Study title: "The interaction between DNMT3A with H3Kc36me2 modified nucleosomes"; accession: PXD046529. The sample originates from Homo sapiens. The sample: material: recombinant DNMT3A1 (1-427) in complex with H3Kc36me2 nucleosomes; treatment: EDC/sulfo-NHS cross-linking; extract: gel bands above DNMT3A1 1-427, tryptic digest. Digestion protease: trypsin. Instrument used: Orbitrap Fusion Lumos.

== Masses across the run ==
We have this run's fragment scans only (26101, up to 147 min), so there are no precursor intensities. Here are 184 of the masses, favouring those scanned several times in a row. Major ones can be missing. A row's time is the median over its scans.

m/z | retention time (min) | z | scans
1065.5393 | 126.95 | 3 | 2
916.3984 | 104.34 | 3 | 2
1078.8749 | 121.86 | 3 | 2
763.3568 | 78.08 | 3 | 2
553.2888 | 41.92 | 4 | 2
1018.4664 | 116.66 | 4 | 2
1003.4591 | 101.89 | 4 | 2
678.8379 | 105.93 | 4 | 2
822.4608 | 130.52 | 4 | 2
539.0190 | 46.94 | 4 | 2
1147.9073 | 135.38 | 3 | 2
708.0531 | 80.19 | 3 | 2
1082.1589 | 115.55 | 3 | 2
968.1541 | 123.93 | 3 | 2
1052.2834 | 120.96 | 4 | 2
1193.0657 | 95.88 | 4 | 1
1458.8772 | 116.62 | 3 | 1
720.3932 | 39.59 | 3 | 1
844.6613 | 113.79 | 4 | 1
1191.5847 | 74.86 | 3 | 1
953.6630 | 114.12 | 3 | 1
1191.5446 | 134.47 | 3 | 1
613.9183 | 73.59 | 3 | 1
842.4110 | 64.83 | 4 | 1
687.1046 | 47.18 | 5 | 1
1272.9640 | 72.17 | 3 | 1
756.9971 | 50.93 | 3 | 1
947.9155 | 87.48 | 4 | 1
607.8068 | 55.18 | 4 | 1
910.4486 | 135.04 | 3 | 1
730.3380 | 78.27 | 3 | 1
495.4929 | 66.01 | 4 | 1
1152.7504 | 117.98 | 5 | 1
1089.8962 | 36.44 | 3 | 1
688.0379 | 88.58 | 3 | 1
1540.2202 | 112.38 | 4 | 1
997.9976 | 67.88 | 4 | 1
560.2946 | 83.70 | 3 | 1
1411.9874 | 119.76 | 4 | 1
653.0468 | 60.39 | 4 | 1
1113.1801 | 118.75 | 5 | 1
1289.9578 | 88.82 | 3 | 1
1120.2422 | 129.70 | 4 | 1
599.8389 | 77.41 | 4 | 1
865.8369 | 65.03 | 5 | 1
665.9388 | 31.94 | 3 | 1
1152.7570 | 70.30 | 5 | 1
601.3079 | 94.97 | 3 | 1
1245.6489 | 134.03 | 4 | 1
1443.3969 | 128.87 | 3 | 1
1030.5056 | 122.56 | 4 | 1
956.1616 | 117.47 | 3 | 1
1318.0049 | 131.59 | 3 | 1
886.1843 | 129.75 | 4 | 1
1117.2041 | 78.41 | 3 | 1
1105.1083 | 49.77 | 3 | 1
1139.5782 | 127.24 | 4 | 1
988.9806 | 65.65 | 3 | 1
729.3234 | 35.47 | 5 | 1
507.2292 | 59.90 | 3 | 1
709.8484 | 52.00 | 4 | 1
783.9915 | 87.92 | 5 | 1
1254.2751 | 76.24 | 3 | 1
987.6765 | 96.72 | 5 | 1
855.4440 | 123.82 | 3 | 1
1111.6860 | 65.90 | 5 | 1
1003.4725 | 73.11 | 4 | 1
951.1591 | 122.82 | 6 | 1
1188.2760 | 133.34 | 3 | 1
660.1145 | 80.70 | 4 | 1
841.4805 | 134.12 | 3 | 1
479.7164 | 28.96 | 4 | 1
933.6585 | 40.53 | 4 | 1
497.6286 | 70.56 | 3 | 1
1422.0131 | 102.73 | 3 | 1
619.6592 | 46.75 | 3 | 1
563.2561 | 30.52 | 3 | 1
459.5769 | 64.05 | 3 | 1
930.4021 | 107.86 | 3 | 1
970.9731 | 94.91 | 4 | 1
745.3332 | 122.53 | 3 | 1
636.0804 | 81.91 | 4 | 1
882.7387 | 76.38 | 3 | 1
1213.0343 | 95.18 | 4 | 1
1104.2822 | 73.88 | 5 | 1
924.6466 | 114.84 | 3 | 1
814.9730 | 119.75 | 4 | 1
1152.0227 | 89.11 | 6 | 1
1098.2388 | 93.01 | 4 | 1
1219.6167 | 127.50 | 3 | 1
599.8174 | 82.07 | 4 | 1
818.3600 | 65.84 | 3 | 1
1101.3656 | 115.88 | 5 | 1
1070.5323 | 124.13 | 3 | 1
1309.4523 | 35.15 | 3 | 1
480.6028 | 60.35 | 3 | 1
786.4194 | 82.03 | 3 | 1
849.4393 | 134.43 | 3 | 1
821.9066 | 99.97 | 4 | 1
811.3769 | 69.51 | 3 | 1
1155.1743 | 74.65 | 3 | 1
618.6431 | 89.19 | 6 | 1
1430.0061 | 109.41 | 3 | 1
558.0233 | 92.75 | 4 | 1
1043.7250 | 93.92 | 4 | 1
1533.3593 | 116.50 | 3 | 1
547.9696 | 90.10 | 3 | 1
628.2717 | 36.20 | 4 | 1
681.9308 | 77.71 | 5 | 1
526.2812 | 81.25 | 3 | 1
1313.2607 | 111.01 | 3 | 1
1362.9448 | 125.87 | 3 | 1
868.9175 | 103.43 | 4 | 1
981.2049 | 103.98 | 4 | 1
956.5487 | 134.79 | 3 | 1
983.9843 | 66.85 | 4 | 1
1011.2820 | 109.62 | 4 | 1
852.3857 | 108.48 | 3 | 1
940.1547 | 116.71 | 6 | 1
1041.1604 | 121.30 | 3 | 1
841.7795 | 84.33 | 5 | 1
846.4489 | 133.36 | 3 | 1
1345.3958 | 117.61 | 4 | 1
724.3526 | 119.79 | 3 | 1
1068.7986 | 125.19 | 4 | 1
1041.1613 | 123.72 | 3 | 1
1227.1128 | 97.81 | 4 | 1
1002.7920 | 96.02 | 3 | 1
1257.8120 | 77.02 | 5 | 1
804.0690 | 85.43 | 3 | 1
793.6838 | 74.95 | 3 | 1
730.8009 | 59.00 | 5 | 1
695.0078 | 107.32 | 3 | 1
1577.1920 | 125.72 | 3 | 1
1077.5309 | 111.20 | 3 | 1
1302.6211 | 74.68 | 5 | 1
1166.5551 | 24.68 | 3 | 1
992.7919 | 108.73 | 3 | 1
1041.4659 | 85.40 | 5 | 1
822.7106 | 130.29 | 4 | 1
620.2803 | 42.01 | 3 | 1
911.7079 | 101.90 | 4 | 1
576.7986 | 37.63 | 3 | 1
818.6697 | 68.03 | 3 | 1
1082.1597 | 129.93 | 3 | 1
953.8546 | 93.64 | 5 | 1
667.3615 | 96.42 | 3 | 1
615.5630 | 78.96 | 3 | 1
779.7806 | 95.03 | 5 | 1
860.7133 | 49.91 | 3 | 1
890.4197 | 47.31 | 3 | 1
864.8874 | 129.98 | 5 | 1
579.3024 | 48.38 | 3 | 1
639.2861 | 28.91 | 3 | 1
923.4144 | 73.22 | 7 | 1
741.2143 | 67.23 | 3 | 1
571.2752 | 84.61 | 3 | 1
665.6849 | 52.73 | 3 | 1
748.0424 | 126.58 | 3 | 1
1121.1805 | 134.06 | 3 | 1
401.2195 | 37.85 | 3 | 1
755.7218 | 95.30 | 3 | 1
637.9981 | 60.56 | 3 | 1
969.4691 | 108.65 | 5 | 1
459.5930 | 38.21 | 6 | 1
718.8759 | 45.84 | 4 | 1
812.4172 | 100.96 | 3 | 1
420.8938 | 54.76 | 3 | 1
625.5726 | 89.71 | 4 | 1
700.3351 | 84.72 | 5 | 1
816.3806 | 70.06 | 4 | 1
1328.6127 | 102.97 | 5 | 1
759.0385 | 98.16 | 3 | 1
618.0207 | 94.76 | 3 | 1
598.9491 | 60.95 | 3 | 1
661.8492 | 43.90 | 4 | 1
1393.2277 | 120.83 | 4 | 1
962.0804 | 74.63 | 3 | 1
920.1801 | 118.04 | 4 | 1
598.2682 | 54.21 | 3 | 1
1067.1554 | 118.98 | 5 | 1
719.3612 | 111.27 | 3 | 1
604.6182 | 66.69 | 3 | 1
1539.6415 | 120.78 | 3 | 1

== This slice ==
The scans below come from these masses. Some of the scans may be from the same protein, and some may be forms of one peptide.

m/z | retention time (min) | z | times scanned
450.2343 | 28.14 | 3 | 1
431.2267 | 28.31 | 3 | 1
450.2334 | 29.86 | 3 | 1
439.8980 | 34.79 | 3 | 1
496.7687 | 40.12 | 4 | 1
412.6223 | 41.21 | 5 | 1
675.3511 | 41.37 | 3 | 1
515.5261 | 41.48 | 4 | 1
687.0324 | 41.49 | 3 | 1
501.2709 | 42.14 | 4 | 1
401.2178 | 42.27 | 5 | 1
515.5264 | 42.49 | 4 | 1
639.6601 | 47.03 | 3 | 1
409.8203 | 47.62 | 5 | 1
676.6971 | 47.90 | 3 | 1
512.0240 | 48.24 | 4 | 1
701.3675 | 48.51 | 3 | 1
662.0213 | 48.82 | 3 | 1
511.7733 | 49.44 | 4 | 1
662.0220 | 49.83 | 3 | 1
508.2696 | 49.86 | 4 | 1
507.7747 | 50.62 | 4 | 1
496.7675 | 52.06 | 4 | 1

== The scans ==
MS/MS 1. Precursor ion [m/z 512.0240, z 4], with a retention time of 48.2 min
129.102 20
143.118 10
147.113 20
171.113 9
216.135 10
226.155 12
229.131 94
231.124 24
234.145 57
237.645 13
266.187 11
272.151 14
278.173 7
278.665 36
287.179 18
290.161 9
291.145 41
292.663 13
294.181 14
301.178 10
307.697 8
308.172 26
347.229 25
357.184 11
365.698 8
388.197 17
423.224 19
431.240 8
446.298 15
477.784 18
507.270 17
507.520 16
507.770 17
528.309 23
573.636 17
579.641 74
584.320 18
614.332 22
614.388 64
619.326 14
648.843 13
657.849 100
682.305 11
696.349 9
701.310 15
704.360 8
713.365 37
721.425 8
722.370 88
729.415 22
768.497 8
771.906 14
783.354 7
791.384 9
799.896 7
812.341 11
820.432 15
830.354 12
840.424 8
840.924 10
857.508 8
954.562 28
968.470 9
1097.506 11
Peak labels:
147.113 → y1+ +K
234.145 → y2+ +S
347.229 → y3+ +I
446.298 → y4+ +V
614.388 → y6+ +PA
307.697 → y6++
729.415 → y7+ +D
857.508 → y8+ +K
954.562 → y9+ +P
477.784 → y9++
528.309 → y10++ +T
614.332 → y12++ +GD
657.849 → y13++ +S
722.370 → y14++ +E
771.906 → y15++ +V
820.432 → y16++ +P
579.641 → y17+++ +P
171.113 → b1+ +(ac)-K
308.172 → b2+ +H
301.178 → b5++ +PPV
365.698 → b6++ +E
799.896 → b15++
129.102 → y1-H2O+
216.135 → y2-H2O+
648.843 → y13-H2O++
290.161 → b2-H2O+
291.145 → b2-NH3+
388.197 → b3-NH3+
584.320 → b5-NH3+
292.663 → b5-NH3++
713.365 → b6-NH3+
357.184 → b6-NH3++
791.384 → b15-NH3++
840.424 → b16-H2O++
143.118 → a1+
507.270 → p-H2O++++
507.520 → p-NH3++++
226.155 → internal PK
294.181 → internal PPV
423.224 → internal PPVE
431.240 → internal HPPV
507.770 → p-NH3++++ isotope
840.924 → b16-H2O++ isotope
Sequence: (ac)-KHPPVESGDTPKDPAVISK isolated at M+1, 0.85; alternatively K(ac)HPPVESGDTPKDPAVISK isolated at M+1, 0.15
Source protein: DNA (cytosine-5)-methyltransferase 3A (DNMT3A, Q9Y6K1)

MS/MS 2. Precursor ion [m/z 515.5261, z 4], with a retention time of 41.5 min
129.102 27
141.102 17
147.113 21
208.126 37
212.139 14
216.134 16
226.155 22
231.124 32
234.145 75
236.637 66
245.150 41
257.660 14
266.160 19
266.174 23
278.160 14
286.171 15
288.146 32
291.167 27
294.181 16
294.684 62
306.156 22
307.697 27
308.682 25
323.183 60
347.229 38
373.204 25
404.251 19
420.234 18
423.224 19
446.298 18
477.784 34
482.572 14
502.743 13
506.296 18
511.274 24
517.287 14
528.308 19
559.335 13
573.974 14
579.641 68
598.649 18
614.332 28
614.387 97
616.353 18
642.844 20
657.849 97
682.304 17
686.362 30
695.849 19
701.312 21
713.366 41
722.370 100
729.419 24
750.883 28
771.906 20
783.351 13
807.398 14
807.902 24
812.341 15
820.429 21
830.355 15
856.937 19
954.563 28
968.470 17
Peak labels:
147.113 → y1+ +K
234.145 → y2+ +S
347.229 → y3+ +I
446.298 → y4+ +V
614.387 → y6+ +PA
307.697 → y6++
729.419 → y7+ +D
954.563 → y9+ +PK
477.784 → y9++
528.308 → y10++ +T
614.332 → y12++ +GD
657.849 → y13++ +S
722.370 → y14++ +E
771.906 → y15++ +V
820.429 → y16++ +P
579.641 → y17+++ +P
323.183 → b2+ +K(cam)H
420.234 → b3+ +P
517.287 → b4+ +P
616.353 → b5+ +V
308.682 → b5++
373.204 → b6++ +E
502.743 → b9++ +SGD
482.572 → b13+++
807.398 → b15++ +PA
856.937 → b16++ +V
129.102 → y1-H2O+
216.134 → y2-H2O+
713.366 → y14-H2O++
306.156 → b2-NH3+
511.274 → p-NH3++++
226.155 → internal PK
294.181 → internal PPV
423.224 → internal PPVE
807.902 → b15++ isotope
Sequence: K(cam)HPPVESGDTPKDPAVISK, 0.35; alternatively KH(cam)PPVESGDTPKDPAVISK, 0.25; alternatively (cam)-KHPPVESGDTPKDPAVISK, 0.10
Source protein: DNA (cytosine-5)-methyltransferase 3A (DNMT3A, Q9Y6K1), if the peptide is right

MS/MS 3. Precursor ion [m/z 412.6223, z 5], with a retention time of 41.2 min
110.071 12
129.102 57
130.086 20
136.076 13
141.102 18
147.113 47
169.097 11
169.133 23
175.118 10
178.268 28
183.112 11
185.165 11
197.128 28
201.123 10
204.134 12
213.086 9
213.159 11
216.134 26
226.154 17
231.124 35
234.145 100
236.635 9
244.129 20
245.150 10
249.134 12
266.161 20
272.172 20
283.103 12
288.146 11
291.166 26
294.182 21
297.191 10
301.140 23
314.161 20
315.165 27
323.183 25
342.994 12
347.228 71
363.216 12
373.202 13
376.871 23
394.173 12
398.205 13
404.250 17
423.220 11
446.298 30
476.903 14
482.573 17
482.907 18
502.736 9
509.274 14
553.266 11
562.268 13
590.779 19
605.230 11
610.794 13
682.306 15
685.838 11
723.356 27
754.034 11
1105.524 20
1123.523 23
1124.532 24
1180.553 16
Peak labels:
147.113 → y1+ +K
234.145 → y2+ +S
347.228 → y3+ +I
446.298 → y4+ +V
266.161 → b2+ +KH
363.216 → b3+ +P
373.202 → b6++ +PVE(cam)
249.134 → b6+++
502.736 → b9++ +SGD
1105.524 → b10+ +T
553.266 → b10++
723.356 → b13++ +PKD
482.573 → b13+++
129.102 → y1-H2O+
130.086 → y1-NH3+
216.134 → y2-H2O+
294.182 → internal PPV
509.274 → internal PKDPA
110.071 → immonium H
482.907 → b13+++ isotope
Sequence: KHPPVE(cam)SGDTPKDPAVISK, 0.55; alternatively KHPPVESGD(cam)TPKDPAVISK, 0.10; alternatively (cam)-KHPPVESGDTPKDPAVISK, 0.05
Source protein: DNA (cytosine-5)-methyltransferase 3A (DNMT3A, Q9Y6K1), if the peptide is right

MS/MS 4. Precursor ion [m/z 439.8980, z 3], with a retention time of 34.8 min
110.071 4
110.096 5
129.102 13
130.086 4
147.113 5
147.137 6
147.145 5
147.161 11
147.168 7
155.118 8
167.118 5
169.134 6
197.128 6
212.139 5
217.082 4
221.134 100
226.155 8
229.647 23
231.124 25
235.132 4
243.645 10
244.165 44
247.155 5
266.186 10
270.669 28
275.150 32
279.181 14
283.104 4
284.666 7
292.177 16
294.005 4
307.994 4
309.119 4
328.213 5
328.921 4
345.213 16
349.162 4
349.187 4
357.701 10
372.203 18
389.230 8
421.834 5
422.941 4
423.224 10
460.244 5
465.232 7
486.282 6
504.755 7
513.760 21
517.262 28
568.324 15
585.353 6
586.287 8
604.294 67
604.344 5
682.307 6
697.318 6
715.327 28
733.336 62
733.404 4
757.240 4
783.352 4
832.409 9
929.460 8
Peak labels:
147.113 → y1+ +K
244.165 → y2+ +P
345.213 → y3+ +T
460.244 → y4+ +D
517.262 → y5+ +G
604.294 → y6+ +S
733.336 → y7+ +E
832.409 → y8+ +V
929.460 → y9+ +P
465.232 → y9++
513.760 → y10++ +P
155.118 → b1+ +(+26)-K
292.177 → b2+ +H
389.230 → b3+ +P
486.282 → b4+ +P
243.645 → b4++
585.353 → b5+ +V
357.701 → b6++ +E
586.287 → b11++
129.102 → y1-H2O+
130.086 → y1-NH3+
226.155 → y2-H2O+
715.327 → y7-H2O+
504.755 → y10-H2O++
275.150 → b2-NH3+
372.203 → b3-NH3+
235.132 → b4-NH3++
568.324 → b5-NH3+
284.666 → b5-NH3++
349.187 → b6-NH3++
169.134 → internal PV-CO
197.128 → internal PV
217.082 → internal ES
423.224 → internal PPVE
110.071 → immonium H
Sequence: (+26)-KHPPVESGDTPK, 0.90
Source protein: DNA (cytosine-5)-methyltransferase 3A (DNMT3A, Q9Y6K1)

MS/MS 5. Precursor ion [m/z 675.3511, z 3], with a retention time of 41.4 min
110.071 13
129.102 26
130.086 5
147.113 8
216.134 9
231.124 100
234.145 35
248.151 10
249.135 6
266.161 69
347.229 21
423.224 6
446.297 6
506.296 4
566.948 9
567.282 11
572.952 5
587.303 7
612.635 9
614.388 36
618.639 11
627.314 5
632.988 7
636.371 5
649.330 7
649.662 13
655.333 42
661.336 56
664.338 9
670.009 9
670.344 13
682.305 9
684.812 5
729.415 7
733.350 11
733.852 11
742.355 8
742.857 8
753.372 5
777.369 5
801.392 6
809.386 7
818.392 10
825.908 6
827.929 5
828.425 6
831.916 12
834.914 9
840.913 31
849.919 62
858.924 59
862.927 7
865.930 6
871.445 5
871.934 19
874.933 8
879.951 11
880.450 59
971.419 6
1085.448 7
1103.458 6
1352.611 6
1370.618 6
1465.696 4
Peak labels:
147.113 → y1+ +K
234.145 → y2+ +S
347.229 → y3+ +I
446.297 → y4+ +V
614.388 → y6+ +PA
729.415 → y7+ +D
879.951 → y17++
266.161 → b2+ +KH
129.102 → y1-H2O+
130.086 → y1-NH3+
216.134 → y2-H2O+
649.330 → y13-NH3++
248.151 → b2-H2O+
249.135 → b2-NH3+
110.071 → immonium H
Sequence: KHPPVESGDTPKDPAVISK + a sodium ion in place of a proton (+21.982 Da) (site open), 0.40
Source protein: DNA (cytosine-5)-methyltransferase 3A (DNMT3A, Q9Y6K1), if the peptide is right

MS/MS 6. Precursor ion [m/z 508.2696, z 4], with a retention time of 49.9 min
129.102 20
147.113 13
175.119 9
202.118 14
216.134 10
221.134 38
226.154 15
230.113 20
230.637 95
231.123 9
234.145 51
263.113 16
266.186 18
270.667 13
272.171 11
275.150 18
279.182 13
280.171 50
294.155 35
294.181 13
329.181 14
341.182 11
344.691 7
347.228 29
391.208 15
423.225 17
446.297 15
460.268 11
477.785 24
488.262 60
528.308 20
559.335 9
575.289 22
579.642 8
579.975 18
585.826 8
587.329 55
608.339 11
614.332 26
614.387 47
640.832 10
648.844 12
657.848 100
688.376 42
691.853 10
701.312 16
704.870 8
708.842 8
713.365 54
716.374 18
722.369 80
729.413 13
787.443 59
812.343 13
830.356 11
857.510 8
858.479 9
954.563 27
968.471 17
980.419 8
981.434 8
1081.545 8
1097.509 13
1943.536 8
Peak labels:
147.113 → y1+ +K
234.145 → y2+ +S
347.228 → y3+ +I
446.297 → y4+ +V
614.387 → y6+ +PA
729.413 → y7+ +D
857.510 → y8+ +K
954.563 → y9+ +P
477.785 → y9++
528.308 → y10++ +T
585.826 → y11++ +D
614.332 → y12++ +G
657.848 → y13++ +S
722.369 → y14++ +E
579.642 → y17+++ +PPV
294.155 → b2+ +K(fo)H
391.208 → b3+ +P
488.262 → b4+ +P
587.329 → b5+ +V
716.374 → b6+ +E
708.842 → b13++
216.134 → y2-H2O+
648.844 → y13-H2O++
713.365 → y14-H2O++
129.102 → a1+
460.268 → a4+
559.335 → a5+
688.376 → a6+
226.154 → internal PK
294.181 → internal PPV
341.182 → internal PKD
423.225 → internal PPVE
608.339 → internal PKDPAV
Sequence: K(fo)HPPVESGDTPKDPAVISK, 0.90
Source protein: DNA (cytosine-5)-methyltransferase 3A (DNMT3A, Q9Y6K1)

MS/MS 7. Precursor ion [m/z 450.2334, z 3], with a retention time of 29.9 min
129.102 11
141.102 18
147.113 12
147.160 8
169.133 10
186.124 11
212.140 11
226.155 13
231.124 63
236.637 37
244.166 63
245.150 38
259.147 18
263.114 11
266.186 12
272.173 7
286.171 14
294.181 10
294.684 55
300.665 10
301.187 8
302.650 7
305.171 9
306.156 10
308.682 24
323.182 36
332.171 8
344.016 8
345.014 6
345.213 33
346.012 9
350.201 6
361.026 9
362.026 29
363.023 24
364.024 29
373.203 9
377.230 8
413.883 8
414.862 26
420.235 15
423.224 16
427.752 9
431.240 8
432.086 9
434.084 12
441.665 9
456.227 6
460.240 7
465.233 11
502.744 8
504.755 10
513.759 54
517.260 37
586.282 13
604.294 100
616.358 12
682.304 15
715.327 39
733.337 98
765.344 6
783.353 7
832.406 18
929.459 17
Against scan 4, the neutral mass is about 31.01 Da heavier. Recurring here: scan 4's y4+, y5+, y6+, y7+, y8+, y9+, y9++ and y10++. Moved by the same mass, divided by the ion's charge: scan 4's b1+ to 186.124, b2+ to 323.182, b3+ to 420.235, b4++ to 259.147, b5+ to 616.358.
Peak labels:
147.113 → y1+ +K
244.166 → y2+ +P
345.213 → y3+ +T
460.240 → y4+ +D
517.260 → y5+ +G
604.294 → y6+ +S
302.650 → y6++
733.337 → y7+ +E
832.406 → y8+ +V
929.459 → y9+ +P
465.233 → y9++
513.759 → y10++ +P
186.124 → b1+ +(cam)-K
323.182 → b2+ +H
420.235 → b3+ +P
259.147 → b4++ +P
616.358 → b5+ +V
308.682 → b5++
373.203 → b6++ +E
502.744 → b9++ +SGD
129.102 → y1-H2O+
226.155 → y2-H2O+
586.282 → y6-H2O+
715.327 → y7-H2O+
456.227 → y9-H2O++
504.755 → y10-H2O++
305.171 → b2-H2O+
306.156 → b2-NH3+
294.181 → internal PPV
332.171 → internal HPP
423.224 → internal PPVE
431.240 → internal HPPV
Sequence: (cam)-KHPPVESGDTPK, 0.65; alternatively K(cam)HPPVESGDTPK, 0.20
Source protein: DNA (cytosine-5)-methyltransferase 3A (DNMT3A, Q9Y6K1)

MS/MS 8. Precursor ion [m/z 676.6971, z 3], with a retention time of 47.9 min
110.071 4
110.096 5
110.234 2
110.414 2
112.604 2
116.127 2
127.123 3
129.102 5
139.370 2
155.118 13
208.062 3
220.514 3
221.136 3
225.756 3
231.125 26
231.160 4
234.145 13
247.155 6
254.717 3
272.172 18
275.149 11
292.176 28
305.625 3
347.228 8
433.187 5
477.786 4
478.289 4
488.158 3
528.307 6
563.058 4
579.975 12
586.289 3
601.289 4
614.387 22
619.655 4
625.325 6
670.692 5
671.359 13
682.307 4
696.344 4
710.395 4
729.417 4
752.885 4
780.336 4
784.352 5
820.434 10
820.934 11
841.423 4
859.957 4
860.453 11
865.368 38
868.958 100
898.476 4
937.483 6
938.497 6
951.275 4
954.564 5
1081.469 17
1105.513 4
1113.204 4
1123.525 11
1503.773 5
Relative to scan 4, this peptide measures about 710.40 Da heavier. Recurring here: scan 4's b1+, b2+ and b11++. Shifted by that mass, divided by the ion's charge: that scan's y2+ to 954.564 (y9+ here), y9++ to 820.434 (y16++ here), y10++ to 868.958 (y17++ here).
Peak labels:
234.145 → y2+ +SK
347.228 → y3+ +I
614.387 → y6+ +PAV
729.417 → y7+ +D
954.564 → y9+ +PK
477.786 → y9++
528.307 → y10++ +T
820.434 → y16++
868.958 → y17++ +P
937.483 → y18++ +H
625.325 → y18+++
155.118 → b1+ +(+26)-K
292.176 → b2+ +H
586.289 → b11++
841.423 → b16++
129.102 → y1-H2O+
859.957 → y17-H2O++
860.453 → y17-NH3++
275.149 → b2-NH3+
127.123 → a1+
670.692 → p-H2O+++
110.071 → immonium H
478.289 → y9++ isotope
820.934 → y16++ isotope
Sequence: (+26)-KHPPVESGDTPKDPAVISK, 0.85
Source protein: DNA (cytosine-5)-methyltransferase 3A (DNMT3A, Q9Y6K1)

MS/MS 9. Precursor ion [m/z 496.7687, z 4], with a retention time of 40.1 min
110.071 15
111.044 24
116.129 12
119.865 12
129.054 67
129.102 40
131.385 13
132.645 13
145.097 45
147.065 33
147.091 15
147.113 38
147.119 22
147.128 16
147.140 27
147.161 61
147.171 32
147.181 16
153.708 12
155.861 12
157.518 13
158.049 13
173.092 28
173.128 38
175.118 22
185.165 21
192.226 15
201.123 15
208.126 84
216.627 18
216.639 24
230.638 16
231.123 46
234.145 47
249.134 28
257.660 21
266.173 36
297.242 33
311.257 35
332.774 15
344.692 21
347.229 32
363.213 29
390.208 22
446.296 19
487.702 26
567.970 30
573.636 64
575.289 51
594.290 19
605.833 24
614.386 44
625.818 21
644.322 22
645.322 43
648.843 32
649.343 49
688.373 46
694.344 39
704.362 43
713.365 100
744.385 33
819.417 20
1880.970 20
Peak labels:
147.113 → y1+ +K
234.145 → y2+ +S
347.229 → y3+ +I
446.296 → y4+ +V
614.386 → y6+ +PA
648.843 → y13++
713.365 → y14++ +E
573.636 → y17+++ +PPV
363.213 → b3+ +KHP
230.638 → b4++ +P
688.373 → b6+ +VE
344.692 → b6++
819.417 → b16++
129.102 → y1-H2O+
704.362 → y14-H2O++
249.134 → b2-NH3+
110.071 → immonium H
649.343 → y13++ isotope
Sequence: KHPPVESGD(-h2o)TPKDPAVISK, 0.25; alternatively KHPPVESGDTPKD(-h2o)PAVISK, 0.25; alternatively KHPPVES(-h2o)GDTPKDPAVISK, 0.20; alternatively KHPPVESGDT(-h2o)PKDPAVISK, 0.20
Source protein: DNA (cytosine-5)-methyltransferase 3A (DNMT3A, Q9Y6K1)

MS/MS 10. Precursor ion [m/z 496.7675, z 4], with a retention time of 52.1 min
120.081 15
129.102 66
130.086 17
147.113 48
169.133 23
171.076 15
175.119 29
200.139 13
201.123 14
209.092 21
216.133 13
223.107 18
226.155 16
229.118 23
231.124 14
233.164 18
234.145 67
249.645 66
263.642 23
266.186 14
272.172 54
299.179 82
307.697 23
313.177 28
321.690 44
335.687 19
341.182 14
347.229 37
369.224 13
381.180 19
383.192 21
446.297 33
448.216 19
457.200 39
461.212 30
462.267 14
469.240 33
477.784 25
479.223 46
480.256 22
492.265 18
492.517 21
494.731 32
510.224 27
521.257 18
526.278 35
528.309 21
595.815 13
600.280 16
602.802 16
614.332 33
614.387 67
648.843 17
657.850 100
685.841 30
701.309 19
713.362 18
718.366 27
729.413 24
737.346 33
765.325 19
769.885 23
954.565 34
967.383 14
Compared with scan 8, this peptide measures about 44.03 Da lighter. Recurring here: scan 8's y2+, y3+, y6+, y7+, y9+, y9++ and y10++.
Peak labels:
147.113 → y1+ +K
234.145 → y2+ +S
347.229 → y3+ +I
446.297 → y4+ +V
614.387 → y6+ +PA
307.697 → y6++
729.413 → y7+ +D
954.565 → y9+ +PK
477.784 → y9++
528.309 → y10++ +T
614.332 → y12++ +GD
657.850 → y13++ +S
713.362 → y14++ +E(-h2o)
335.687 → b6++
685.841 → b13++
769.885 → b15++ +PA
129.102 → y1-H2O+
130.086 → y1-NH3+
216.133 → y2-H2O+
648.843 → y13-H2O++
492.265 → p-H2O++++
492.517 → p-NH3++++
201.123 → internal IS
226.155 → internal PK
341.182 → internal PKD
383.192 → internal DPAV
Sequence: KHPPVE(-h2o)SGDTPKDPAVISK, 0.75; alternatively KHPPVES(-h2o)GDTPKDPAVISK, 0.10
Source protein: DNA (cytosine-5)-methyltransferase 3A (DNMT3A, Q9Y6K1)

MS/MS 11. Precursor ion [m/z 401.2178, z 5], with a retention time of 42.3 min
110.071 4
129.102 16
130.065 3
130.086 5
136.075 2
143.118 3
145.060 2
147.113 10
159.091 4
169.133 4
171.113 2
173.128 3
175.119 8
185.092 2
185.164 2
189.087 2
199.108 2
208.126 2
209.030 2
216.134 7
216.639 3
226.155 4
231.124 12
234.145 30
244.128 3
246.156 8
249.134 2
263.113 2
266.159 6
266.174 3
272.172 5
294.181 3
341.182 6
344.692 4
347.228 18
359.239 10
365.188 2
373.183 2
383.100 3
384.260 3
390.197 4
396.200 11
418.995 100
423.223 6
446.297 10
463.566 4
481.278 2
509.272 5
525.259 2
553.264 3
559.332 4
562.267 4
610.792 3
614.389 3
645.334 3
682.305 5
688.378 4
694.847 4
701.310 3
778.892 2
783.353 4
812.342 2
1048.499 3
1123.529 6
Relative to scan 8, the neutral mass is about 26.02 Da lighter. Shared peaks include that scan's y2+, y3+ and y6+. Moved by the same mass: that scan's b2+ to 266.159.
Peak labels:
147.113 → y1+ +K
234.145 → y2+ +S
347.228 → y3+ +I
446.297 → y4+ +V
614.389 → y6+ +PA
266.159 → b2+ +KH
559.332 → b5+ +PPV
688.378 → b6+ +E
344.692 → b6++
1048.499 → b10+
694.847 → b13++ +PKD
463.566 → b13+++
778.892 → b15++ +PA
129.102 → y1-H2O+
130.086 → y1-NH3+
216.134 → y2-H2O+
249.134 → b2-NH3+
294.181 → internal PPV
341.182 → internal PKD
423.223 → internal PPVE
509.272 → internal PKDPA
110.071 → immonium H
Sequence: KHPPVESGDTPKDPAVISK, 0.99
Source protein: DNA (cytosine-5)-methyltransferase 3A (DNMT3A, Q9Y6K1)

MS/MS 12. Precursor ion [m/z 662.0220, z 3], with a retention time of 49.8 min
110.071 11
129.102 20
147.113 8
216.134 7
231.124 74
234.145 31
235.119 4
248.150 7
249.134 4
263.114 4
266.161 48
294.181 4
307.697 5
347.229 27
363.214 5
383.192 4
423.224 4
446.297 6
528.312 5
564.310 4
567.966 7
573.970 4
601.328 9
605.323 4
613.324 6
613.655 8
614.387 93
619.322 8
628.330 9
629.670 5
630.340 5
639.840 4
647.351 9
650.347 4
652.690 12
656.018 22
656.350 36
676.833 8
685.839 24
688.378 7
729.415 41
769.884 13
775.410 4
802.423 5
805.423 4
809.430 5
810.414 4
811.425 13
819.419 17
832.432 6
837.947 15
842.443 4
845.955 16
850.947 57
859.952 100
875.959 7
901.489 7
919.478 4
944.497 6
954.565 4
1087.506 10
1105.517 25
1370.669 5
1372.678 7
Relative to scan 11, this peptide measures about 18.01 Da lighter. The peaks in common include that scan's b2+, b6+, y1+, y2+, y3+, y4+ and y6+. Shifted by that mass, divided by the ion's charge: scan 11's b13++ to 685.839, b15++ to 769.884.
Peak labels:
147.113 → y1+ +K
234.145 → y2+ +S
347.229 → y3+ +I
446.297 → y4+ +V
614.387 → y6+ +PA
307.697 → y6++
729.415 → y7+ +D
954.565 → y9+ +PK
528.312 → y10++ +T
605.323 → y12++ +GD(-h2o)
811.425 → y16++
859.952 → y17++ +P
266.161 → b2+ +KH
363.214 → b3+ +P
688.378 → b6+ +PVE
775.410 → b7+ +S
832.432 → b8+ +G
628.330 → b12++
1370.669 → b13+ +D
685.839 → b13++
769.884 → b15++ +PA
819.419 → b16++ +V
875.959 → b17++ +I
919.478 → b18++ +S
129.102 → y1-H2O+
216.134 → y2-H2O+
639.840 → y13-H2O++
802.423 → y16-H2O++
850.947 → y17-H2O++
248.150 → b2-H2O+
249.134 → b2-NH3+
619.322 → b12-H2O++
676.833 → b13-H2O++
810.414 → b16-H2O++
656.018 → p-H2O+++
656.350 → p-NH3+++
235.119 → internal HP
294.181 → internal PPV
383.192 → internal DPAV
423.224 → internal PPVE
110.071 → immonium H
Sequence: KHPPVESGD(-h2o)TPKDPAVISK, 0.80; alternatively KHPPVESGDT(-h2o)PKDPAVISK, 0.10
Source protein: DNA (cytosine-5)-methyltransferase 3A (DNMT3A, Q9Y6K1)

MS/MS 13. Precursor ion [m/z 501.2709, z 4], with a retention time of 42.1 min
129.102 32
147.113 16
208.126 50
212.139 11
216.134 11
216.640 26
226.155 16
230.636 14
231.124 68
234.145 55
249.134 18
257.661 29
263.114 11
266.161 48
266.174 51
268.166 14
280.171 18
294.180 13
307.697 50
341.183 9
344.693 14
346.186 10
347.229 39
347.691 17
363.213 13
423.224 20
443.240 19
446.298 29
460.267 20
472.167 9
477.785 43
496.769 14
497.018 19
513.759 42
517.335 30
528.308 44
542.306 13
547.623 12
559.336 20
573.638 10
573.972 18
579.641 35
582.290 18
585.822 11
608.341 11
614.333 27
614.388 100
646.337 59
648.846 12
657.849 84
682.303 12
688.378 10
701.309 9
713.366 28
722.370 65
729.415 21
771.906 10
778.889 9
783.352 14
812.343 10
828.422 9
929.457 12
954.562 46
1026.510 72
Same neutral mass as scan 11, at another charge and at about the same time. The peaks in common include scan 11's b6+, b6++, b15++, y1+, y2+, y3+, y4+ and y6+.
Peak labels:
147.113 → y1+ +K
234.145 → y2+ +S
347.229 → y3+ +I
446.298 → y4+ +V
517.335 → y5+ +A
614.388 → y6+ +P
307.697 → y6++
729.415 → y7+ +D
954.562 → y9+ +PK
477.785 → y9++
528.308 → y10++ +T
585.822 → y11++ +D
614.333 → y12++ +G
657.849 → y13++ +S
722.370 → y14++ +E
771.906 → y15++ +V
579.641 → y17+++ +PP
266.161 → b2+ +KH
363.213 → b3+ +P
460.267 → b4+ +P
230.636 → b4++
559.336 → b5+ +V
280.171 → b5++
688.378 → b6+ +E
344.693 → b6++
778.889 → b15++
828.422 → b16++ +V
129.102 → y1-H2O+
216.134 → y2-H2O+
648.846 → y13-H2O++
713.366 → y14-H2O++
249.134 → b2-NH3+
346.186 → b3-NH3+
443.240 → b4-NH3+
542.306 → b5-NH3+
929.457 → b9-H2O+
496.769 → p-H2O++++
497.018 → p-NH3++++
226.155 → internal PK
268.166 → internal PAV
294.180 → internal PPV
341.183 → internal PKD
423.224 → internal PPVE
608.341 → internal PKDPAV
Sequence: KHPPVESGDTPKDPAVISK, 0.99
Source protein: DNA (cytosine-5)-methyltransferase 3A (DNMT3A, Q9Y6K1)

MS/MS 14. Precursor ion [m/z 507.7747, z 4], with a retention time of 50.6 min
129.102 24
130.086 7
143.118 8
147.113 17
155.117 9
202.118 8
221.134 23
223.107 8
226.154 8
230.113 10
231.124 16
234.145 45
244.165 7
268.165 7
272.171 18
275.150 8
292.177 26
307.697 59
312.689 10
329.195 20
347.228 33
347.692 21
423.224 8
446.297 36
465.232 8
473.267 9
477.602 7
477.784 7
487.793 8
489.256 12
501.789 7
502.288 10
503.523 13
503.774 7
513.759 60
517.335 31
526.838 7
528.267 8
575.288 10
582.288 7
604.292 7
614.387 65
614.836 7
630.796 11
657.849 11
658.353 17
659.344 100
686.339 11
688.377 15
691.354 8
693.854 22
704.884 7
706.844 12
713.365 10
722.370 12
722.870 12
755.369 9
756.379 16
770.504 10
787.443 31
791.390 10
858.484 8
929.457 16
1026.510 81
The same neutral mass as scan 8, at another charge, but 3 min later. The peaks in common include that scan's b1+, b2+, y2+, y3+, y6+ and y9++.
Peak labels:
147.113 → y1+ +K
234.145 → y2+ +S
347.228 → y3+ +I
446.297 → y4+ +V
517.335 → y5+ +A
614.387 → y6+ +P
307.697 → y6++
477.784 → y9++ +PKD
657.849 → y13++
722.370 → y14++ +E
155.117 → b1+ +(+26)-K
292.177 → b2+ +H
756.379 → b14++
528.267 → b15+++ +A
129.102 → y1-H2O+
130.086 → y1-NH3+
713.365 → y14-H2O++
275.150 → b2-NH3+
503.523 → p-NH3++++
268.165 → internal PAV
423.224 → internal PPVE
503.774 → p-NH3++++ isotope
658.353 → y13++ isotope
722.870 → y14++ isotope
Sequence: (+26)-KHPPVESGDTPKDPAVISK, 0.85
Source protein: DNA (cytosine-5)-methyltransferase 3A (DNMT3A, Q9Y6K1)

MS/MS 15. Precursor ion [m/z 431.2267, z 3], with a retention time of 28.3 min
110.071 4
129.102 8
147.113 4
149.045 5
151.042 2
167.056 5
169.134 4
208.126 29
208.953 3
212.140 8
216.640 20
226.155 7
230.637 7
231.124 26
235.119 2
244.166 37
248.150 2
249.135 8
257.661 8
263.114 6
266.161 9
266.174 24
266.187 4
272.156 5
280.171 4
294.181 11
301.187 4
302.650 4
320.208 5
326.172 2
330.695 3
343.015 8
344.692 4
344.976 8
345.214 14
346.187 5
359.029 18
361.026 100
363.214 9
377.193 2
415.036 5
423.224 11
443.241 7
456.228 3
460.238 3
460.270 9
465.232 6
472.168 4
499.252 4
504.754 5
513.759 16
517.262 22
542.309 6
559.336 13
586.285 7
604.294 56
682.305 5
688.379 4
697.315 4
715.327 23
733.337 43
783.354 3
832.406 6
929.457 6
Relative to scan 4, this peptide measures about 26.01 Da lighter. Recurring here: scan 4's y4+, y5+, y6+, y7+, y8+, y9+, y9++ and y10++. Shifted by that mass, divided by the ion's charge: that scan's b2+ to 266.161, b3+ to 363.214, b4+ to 460.270, b4++ to 230.637, b5+ to 559.336.
Peak labels:
147.113 → y1+ +K
244.166 → y2+ +P
345.214 → y3+ +T
460.238 → y4+ +D
517.262 → y5+ +G
604.294 → y6+ +S
302.650 → y6++
733.337 → y7+ +E
832.406 → y8+ +V
929.457 → y9+ +P
465.232 → y9++
513.759 → y10++ +P
266.161 → b2+ +KH
363.214 → b3+ +P
460.270 → b4+ +P
230.637 → b4++
559.336 → b5+ +V
280.171 → b5++
688.379 → b6+ +E
344.692 → b6++
129.102 → y1-H2O+
226.155 → y2-H2O+
499.252 → y5-H2O+
586.285 → y6-H2O+
715.327 → y7-H2O+
456.228 → y9-H2O++
504.754 → y10-H2O++
248.150 → b2-H2O+
249.135 → b2-NH3+
346.187 → b3-NH3+
443.241 → b4-NH3+
542.309 → b5-NH3+
235.119 → internal HP
294.181 → internal PPV
326.172 → internal PVE
423.224 → internal PPVE
110.071 → immonium H
Sequence: KHPPVESGDTPK, 0.99
Source protein: DNA (cytosine-5)-methyltransferase 3A (DNMT3A, Q9Y6K1)

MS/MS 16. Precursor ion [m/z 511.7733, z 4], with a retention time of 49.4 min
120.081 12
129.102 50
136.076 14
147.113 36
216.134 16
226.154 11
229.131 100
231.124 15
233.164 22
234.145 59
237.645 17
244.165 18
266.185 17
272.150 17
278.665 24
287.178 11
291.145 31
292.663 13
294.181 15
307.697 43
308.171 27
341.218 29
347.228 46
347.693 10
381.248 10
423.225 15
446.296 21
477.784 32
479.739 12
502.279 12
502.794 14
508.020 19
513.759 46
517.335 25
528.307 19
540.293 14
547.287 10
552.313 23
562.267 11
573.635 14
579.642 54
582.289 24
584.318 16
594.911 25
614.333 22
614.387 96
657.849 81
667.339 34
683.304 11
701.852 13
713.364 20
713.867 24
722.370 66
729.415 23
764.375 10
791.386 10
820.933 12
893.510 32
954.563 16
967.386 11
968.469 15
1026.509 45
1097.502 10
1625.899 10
Compared with scan 13, the neutral mass is about 42.01 Da heavier. Shared peaks include that scan's y7+, y9+, y9++, y10++, y12++, y13++, y14++ and y17+++. Moved by the same mass: that scan's b2+ to 308.171, b4+ to 502.279.
Peak labels:
147.113 → y1+ +K
234.145 → y2+ +S
347.228 → y3+ +I
446.296 → y4+ +V
517.335 → y5+ +A
614.387 → y6+ +P
307.697 → y6++
729.415 → y7+ +D
954.563 → y9+ +PK
477.784 → y9++
528.307 → y10++ +T
614.333 → y12++ +GD
657.849 → y13++ +S
722.370 → y14++ +E
547.287 → y16+++ +PV
579.642 → y17+++ +P
308.171 → b2+ +(ac)-KH
502.279 → b4+ +PP
764.375 → b14++
129.102 → y1-H2O+
216.134 → y2-H2O+
291.145 → b2-NH3+
584.318 → b5-NH3+
292.663 → b5-NH3++
713.364 → b6-NH3+
791.386 → b15-NH3++
226.154 → internal PK
294.181 → internal PPV
381.248 → internal PAVI
423.225 → internal PPVE
Sequence: (ac)-KHPPVESGDTPKDPAVISK, 0.60; alternatively K(ac)HPPVESGDTPKDPAVISK, 0.30
Source protein: DNA (cytosine-5)-methyltransferase 3A (DNMT3A, Q9Y6K1)

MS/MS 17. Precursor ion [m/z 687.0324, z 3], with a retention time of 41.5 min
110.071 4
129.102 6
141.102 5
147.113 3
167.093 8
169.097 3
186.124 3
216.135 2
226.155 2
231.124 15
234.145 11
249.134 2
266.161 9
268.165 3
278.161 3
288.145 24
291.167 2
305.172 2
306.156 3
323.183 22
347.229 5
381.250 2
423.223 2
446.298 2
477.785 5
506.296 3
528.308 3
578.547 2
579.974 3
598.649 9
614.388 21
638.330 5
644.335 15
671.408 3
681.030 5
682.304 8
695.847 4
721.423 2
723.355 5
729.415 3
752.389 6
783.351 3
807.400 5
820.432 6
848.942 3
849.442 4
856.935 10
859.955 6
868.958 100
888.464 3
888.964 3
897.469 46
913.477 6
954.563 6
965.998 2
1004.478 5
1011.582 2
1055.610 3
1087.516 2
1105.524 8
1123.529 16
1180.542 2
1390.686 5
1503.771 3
Peak labels:
147.113 → y1+ +K
234.145 → y2+ +S
347.229 → y3+ +I
446.298 → y4+ +V
614.388 → y6+ +PA
729.415 → y7+ +D
954.563 → y9+ +PK
477.785 → y9++
1055.610 → y10+ +T
528.308 → y10++
820.432 → y16++
868.958 → y17++ +P
323.183 → b2+ +K(cam)H
1004.478 → b9+
1105.524 → b10+ +T
723.355 → b13++ +PKD
807.400 → b15++ +PA
856.935 → b16++ +V
913.477 → b17++ +I
129.102 → y1-H2O+
216.135 → y2-H2O+
859.955 → y17-H2O++
305.172 → b2-H2O+
306.156 → b2-NH3+
1087.516 → b10-H2O+
681.030 → p-H2O+++
141.102 → internal PA-CO
169.097 → internal PA
226.155 → internal PK
268.165 → internal PAV
381.250 → internal PAVI
423.223 → internal PPVE
110.071 → immonium H
Sequence: K(cam)HPPVESGDTPKDPAVISK, 0.45; alternatively (cam)-KHPPVESGDTPKDPAVISK, 0.15; alternatively KH(cam)PPVESGDTPKDPAVISK, 0.15
Source protein: DNA (cytosine-5)-methyltransferase 3A (DNMT3A, Q9Y6K1), if the peptide is right

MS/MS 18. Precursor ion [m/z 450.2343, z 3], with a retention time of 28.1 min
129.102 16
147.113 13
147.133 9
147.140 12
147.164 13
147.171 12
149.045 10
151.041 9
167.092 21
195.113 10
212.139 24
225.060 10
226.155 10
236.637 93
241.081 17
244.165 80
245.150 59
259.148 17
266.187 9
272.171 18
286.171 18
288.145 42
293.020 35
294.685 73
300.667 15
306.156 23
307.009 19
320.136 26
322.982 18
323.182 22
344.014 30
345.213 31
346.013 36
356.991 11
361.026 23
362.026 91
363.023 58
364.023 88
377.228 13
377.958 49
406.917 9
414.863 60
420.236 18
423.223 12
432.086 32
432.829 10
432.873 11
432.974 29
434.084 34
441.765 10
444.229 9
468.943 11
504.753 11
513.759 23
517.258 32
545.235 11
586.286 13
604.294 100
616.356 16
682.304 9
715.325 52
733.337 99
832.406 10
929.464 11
Peak labels:
147.113 → y1+ +K
244.165 → y2+ +P
345.213 → y3+ +T
517.258 → y5+ +GD
604.294 → y6+ +S
733.337 → y7+ +E
832.406 → y8+ +V
929.464 → y9+ +P
513.759 → y10++ +P
323.182 → b2+ +(cam)-KH
420.236 → b3+ +P
259.148 → b4++ +P
616.356 → b5+ +V
129.102 → y1-H2O+
226.155 → y2-H2O+
586.286 → y6-H2O+
715.325 → y7-H2O+
504.753 → y10-H2O++
306.156 → b2-NH3+
444.229 → p-H2O+++
423.223 → internal PPVE
Sequence: (cam)-KHPPVESGDTPK, 0.35; alternatively K(cam)HPPVESGDTPK, 0.25; alternatively KH(cam)PPVESGDTPK, 0.15
Source protein: DNA (cytosine-5)-methyltransferase 3A (DNMT3A, Q9Y6K1), if the peptide is right

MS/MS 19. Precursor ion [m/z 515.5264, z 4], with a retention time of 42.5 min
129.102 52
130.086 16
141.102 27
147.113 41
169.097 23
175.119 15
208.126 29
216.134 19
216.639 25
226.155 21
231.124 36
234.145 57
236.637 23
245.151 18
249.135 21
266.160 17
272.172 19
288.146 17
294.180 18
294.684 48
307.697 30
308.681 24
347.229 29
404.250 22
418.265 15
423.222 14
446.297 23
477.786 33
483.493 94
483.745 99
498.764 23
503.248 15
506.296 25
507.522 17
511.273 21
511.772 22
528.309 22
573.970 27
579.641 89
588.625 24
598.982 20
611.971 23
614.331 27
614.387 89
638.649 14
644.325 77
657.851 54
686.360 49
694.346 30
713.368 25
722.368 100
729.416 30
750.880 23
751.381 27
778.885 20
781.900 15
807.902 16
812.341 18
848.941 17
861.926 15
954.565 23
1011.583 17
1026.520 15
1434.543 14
Peak labels:
147.113 → y1+ +K
234.145 → y2+ +S
347.229 → y3+ +I
446.297 → y4+ +V
614.387 → y6+ +PA
307.697 → y6++
729.416 → y7+ +D
954.565 → y9+ +PK
477.786 → y9++
528.309 → y10++ +T
614.331 → y12++ +GD
657.851 → y13++ +S
750.880 → y14++ +E(cam)
848.941 → y16++ +PV
266.160 → b2+ +KH
249.135 → b6+++
129.102 → y1-H2O+
130.086 → y1-NH3+
216.134 → y2-H2O+
511.273 → p-NH3++++
294.180 → internal PPV
751.381 → y14++ isotope
Sequence: KHPPVE(cam)SGDTPKDPAVISK, 0.35; alternatively KHPPVESGD(cam)TPKDPAVISK, 0.20; alternatively KHPPVESGDTPK(cam)DPAVISK, 0.05
Source protein: DNA (cytosine-5)-methyltransferase 3A (DNMT3A, Q9Y6K1), if the peptide is right

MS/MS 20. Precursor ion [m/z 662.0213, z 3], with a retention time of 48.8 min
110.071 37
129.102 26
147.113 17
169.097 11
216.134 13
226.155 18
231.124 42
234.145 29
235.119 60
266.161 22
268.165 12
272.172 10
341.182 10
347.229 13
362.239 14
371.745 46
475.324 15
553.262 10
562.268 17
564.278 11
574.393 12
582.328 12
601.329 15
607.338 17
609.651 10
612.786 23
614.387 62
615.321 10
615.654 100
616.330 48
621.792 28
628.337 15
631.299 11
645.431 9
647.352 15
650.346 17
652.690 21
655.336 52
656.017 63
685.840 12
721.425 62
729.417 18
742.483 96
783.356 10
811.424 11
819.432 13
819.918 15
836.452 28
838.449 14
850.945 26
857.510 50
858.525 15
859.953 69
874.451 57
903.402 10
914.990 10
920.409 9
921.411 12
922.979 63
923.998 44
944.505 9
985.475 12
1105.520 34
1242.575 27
Peak labels: no ion series assigned
Sequence: no reliable match

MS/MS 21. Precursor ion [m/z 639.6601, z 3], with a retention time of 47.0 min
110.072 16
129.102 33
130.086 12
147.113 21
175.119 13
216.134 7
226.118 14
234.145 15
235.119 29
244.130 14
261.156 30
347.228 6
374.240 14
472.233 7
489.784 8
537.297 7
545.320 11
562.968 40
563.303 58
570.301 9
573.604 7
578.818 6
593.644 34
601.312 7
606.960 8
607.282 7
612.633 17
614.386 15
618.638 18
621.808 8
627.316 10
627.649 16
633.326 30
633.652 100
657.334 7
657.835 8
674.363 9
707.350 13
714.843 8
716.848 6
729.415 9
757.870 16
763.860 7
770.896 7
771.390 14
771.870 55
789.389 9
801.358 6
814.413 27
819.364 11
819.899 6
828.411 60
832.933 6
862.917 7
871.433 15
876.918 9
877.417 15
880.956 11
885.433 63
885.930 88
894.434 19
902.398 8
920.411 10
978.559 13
Peak labels:
147.113 → y1+ +K
234.145 → y2+ +S
347.228 → y3+ +I
614.386 → y6+ +PAV
729.415 → y7+ +D
593.644 → y17+++
235.119 → b2+ +HP
819.364 → b8+
920.411 → b9+ +T
885.433 → b17++
129.102 → y1-H2O+
130.086 → y1-NH3+
216.134 → y2-H2O+
978.559 → y9-H2O+
489.784 → y9-H2O++
880.956 → y17-H2O++
801.358 → b8-H2O+
902.398 → b9-H2O+
876.918 → b17-NH3++
633.326 → p-H2O+++
633.652 → p-NH3+++
110.072 → immonium H
877.417 → b17-NH3++ isotope
885.930 → b17++ isotope
Sequence: HPPVESGDTPK(ac)DPAVISK isolated at M+1, 0.85
Source protein: DNA (cytosine-5)-methyltransferase 3A (DNMT3A, Q9Y6K1)

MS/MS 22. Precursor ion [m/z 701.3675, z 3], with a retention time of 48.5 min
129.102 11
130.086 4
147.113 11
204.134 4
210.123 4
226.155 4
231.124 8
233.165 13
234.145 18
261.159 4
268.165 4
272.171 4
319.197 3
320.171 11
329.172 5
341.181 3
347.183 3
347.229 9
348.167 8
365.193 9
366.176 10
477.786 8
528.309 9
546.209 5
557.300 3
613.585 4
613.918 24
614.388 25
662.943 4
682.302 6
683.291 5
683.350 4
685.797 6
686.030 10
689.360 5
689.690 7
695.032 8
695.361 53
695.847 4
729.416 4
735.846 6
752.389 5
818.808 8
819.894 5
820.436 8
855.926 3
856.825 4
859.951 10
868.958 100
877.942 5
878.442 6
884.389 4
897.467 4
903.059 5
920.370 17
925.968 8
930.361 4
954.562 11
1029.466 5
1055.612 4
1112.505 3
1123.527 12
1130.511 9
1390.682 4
Against scan 13, the neutral mass is about 100.03 Da heavier. Shared peaks include scan 13's y1+, y2+, y3+, y6+, y7+, y9+, y9++ and y10++. Moved by the same mass, divided by the ion's charge: scan 13's b16++ to 878.442.
Peak labels:
147.113 → y1+ +K
234.145 → y2+ +S
347.229 → y3+ +I
614.388 → y6+ +PAV
729.416 → y7+ +D
954.562 → y9+ +PK
477.786 → y9++
1055.612 → y10+ +T
528.309 → y10++
820.436 → y16++
868.958 → y17++ +P
366.176 → b2+ +K(succ)H
878.442 → b16++
129.102 → y1-H2O+
130.086 → y1-NH3+
859.951 → y17-H2O++
348.167 → b2-H2O+
1029.466 → b9-H2O+
1130.511 → b10-H2O+
735.846 → b13-H2O++
819.894 → b15-H2O++
925.968 → b17-H2O++
695.361 → p-H2O+++
226.155 → internal PK
268.165 → internal PAV
341.181 → internal PKD
Sequence: K(succ)HPPVESGDTPKDPAVISK, 0.90
Source protein: DNA (cytosine-5)-methyltransferase 3A (DNMT3A, Q9Y6K1)

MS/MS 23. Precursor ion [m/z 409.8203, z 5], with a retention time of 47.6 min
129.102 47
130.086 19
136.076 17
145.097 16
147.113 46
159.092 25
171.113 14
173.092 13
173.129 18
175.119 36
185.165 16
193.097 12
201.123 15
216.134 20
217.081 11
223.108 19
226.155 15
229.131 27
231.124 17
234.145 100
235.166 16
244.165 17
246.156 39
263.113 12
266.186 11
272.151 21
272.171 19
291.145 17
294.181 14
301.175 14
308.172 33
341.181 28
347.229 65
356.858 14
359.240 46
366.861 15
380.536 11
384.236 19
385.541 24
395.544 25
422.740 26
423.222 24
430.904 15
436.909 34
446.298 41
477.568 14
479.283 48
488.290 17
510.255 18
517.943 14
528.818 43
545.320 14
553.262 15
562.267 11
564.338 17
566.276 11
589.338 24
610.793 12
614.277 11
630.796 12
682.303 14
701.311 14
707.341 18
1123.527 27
Peak labels:
147.113 → y1+ +K
234.145 → y2+ +S
347.229 → y3+ +I
446.298 → y4+ +V
171.113 → b1+ +(ac)-K
308.172 → b2+ +H
301.175 → b5++ +PPV
201.123 → b5+++
477.568 → b13+++
129.102 → y1-H2O+
130.086 → y1-NH3+
216.134 → y2-H2O+
291.145 → b2-NH3+
707.341 → b13-NH3++
294.181 → internal PPV
341.181 → internal PKD
423.222 → internal PPVE
510.255 → internal PPVES
Sequence: (ac)-KHPPVESGDTPKDPAVISK isolated at M+1, 0.85
Source protein: DNA (cytosine-5)-methyltransferase 3A (DNMT3A, Q9Y6K1)

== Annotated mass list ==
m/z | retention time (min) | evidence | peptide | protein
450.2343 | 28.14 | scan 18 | (cam)-KHPPVESGDTPK (only a guess) | DNMT3A, if the peptide is right
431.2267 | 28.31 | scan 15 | KHPPVESGDTPK | DNMT3A
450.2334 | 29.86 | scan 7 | (cam)-KHPPVESGDTPK (site uncertain) | DNMT3A
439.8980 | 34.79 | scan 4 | (+26)-KHPPVESGDTPK | DNMT3A
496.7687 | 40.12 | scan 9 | KHPPVESGD(-h2o)TPKDPAVISK (site uncertain) | DNMT3A
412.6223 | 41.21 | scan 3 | KHPPVE(cam)SGDTPKDPAVISK (uncertain) | DNMT3A, if the peptide is right
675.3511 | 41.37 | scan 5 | KHPPVESGDTPKDPAVISK + a sodium ion in place of a proton (+21.982 Da) (site open) (only a guess) | DNMT3A, if the peptide is right
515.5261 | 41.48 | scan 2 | K(cam)HPPVESGDTPKDPAVISK (only a guess) | DNMT3A, if the peptide is right
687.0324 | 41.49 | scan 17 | K(cam)HPPVESGDTPKDPAVISK (only a guess) | DNMT3A, if the peptide is right
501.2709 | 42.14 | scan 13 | KHPPVESGDTPKDPAVISK | DNMT3A
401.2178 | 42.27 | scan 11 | KHPPVESGDTPKDPAVISK | DNMT3A
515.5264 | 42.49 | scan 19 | KHPPVE(cam)SGDTPKDPAVISK (only a guess) | DNMT3A, if the peptide is right
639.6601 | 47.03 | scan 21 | HPPVESGDTPK(ac)DPAVISK isolated at M+1 | DNMT3A
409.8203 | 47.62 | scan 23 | (ac)-KHPPVESGDTPKDPAVISK isolated at M+1 | DNMT3A
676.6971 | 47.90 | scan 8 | (+26)-KHPPVESGDTPKDPAVISK | DNMT3A
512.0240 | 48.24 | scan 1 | (ac)-KHPPVESGDTPKDPAVISK isolated at M+1 (site uncertain) | DNMT3A
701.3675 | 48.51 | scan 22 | K(succ)HPPVESGDTPKDPAVISK | DNMT3A
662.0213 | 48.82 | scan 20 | unknown | -
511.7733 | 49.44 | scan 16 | (ac)-KHPPVESGDTPKDPAVISK (site uncertain) | DNMT3A
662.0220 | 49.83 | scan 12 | KHPPVESGD(-h2o)TPKDPAVISK (site uncertain) | DNMT3A
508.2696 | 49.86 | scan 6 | K(fo)HPPVESGDTPKDPAVISK | DNMT3A
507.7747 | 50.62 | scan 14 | (+26)-KHPPVESGDTPKDPAVISK | DNMT3A
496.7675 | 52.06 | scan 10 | KHPPVE(-h2o)SGDTPKDPAVISK (site uncertain) | DNMT3A

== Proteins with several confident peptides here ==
- Scans 1, 4, 6, 7, 8, 9, 10, 11, 12, 13, 14, 15, 16, 21, 22 and 23: 3 peptides of DNA (cytosine-5)-methyltransferase 3A (DNMT3A, Q9Y6K1). These scans cover residues 56-74 of its 912 residues. Scans 2, 3, 5, 17, 18 and 19 may belong here too.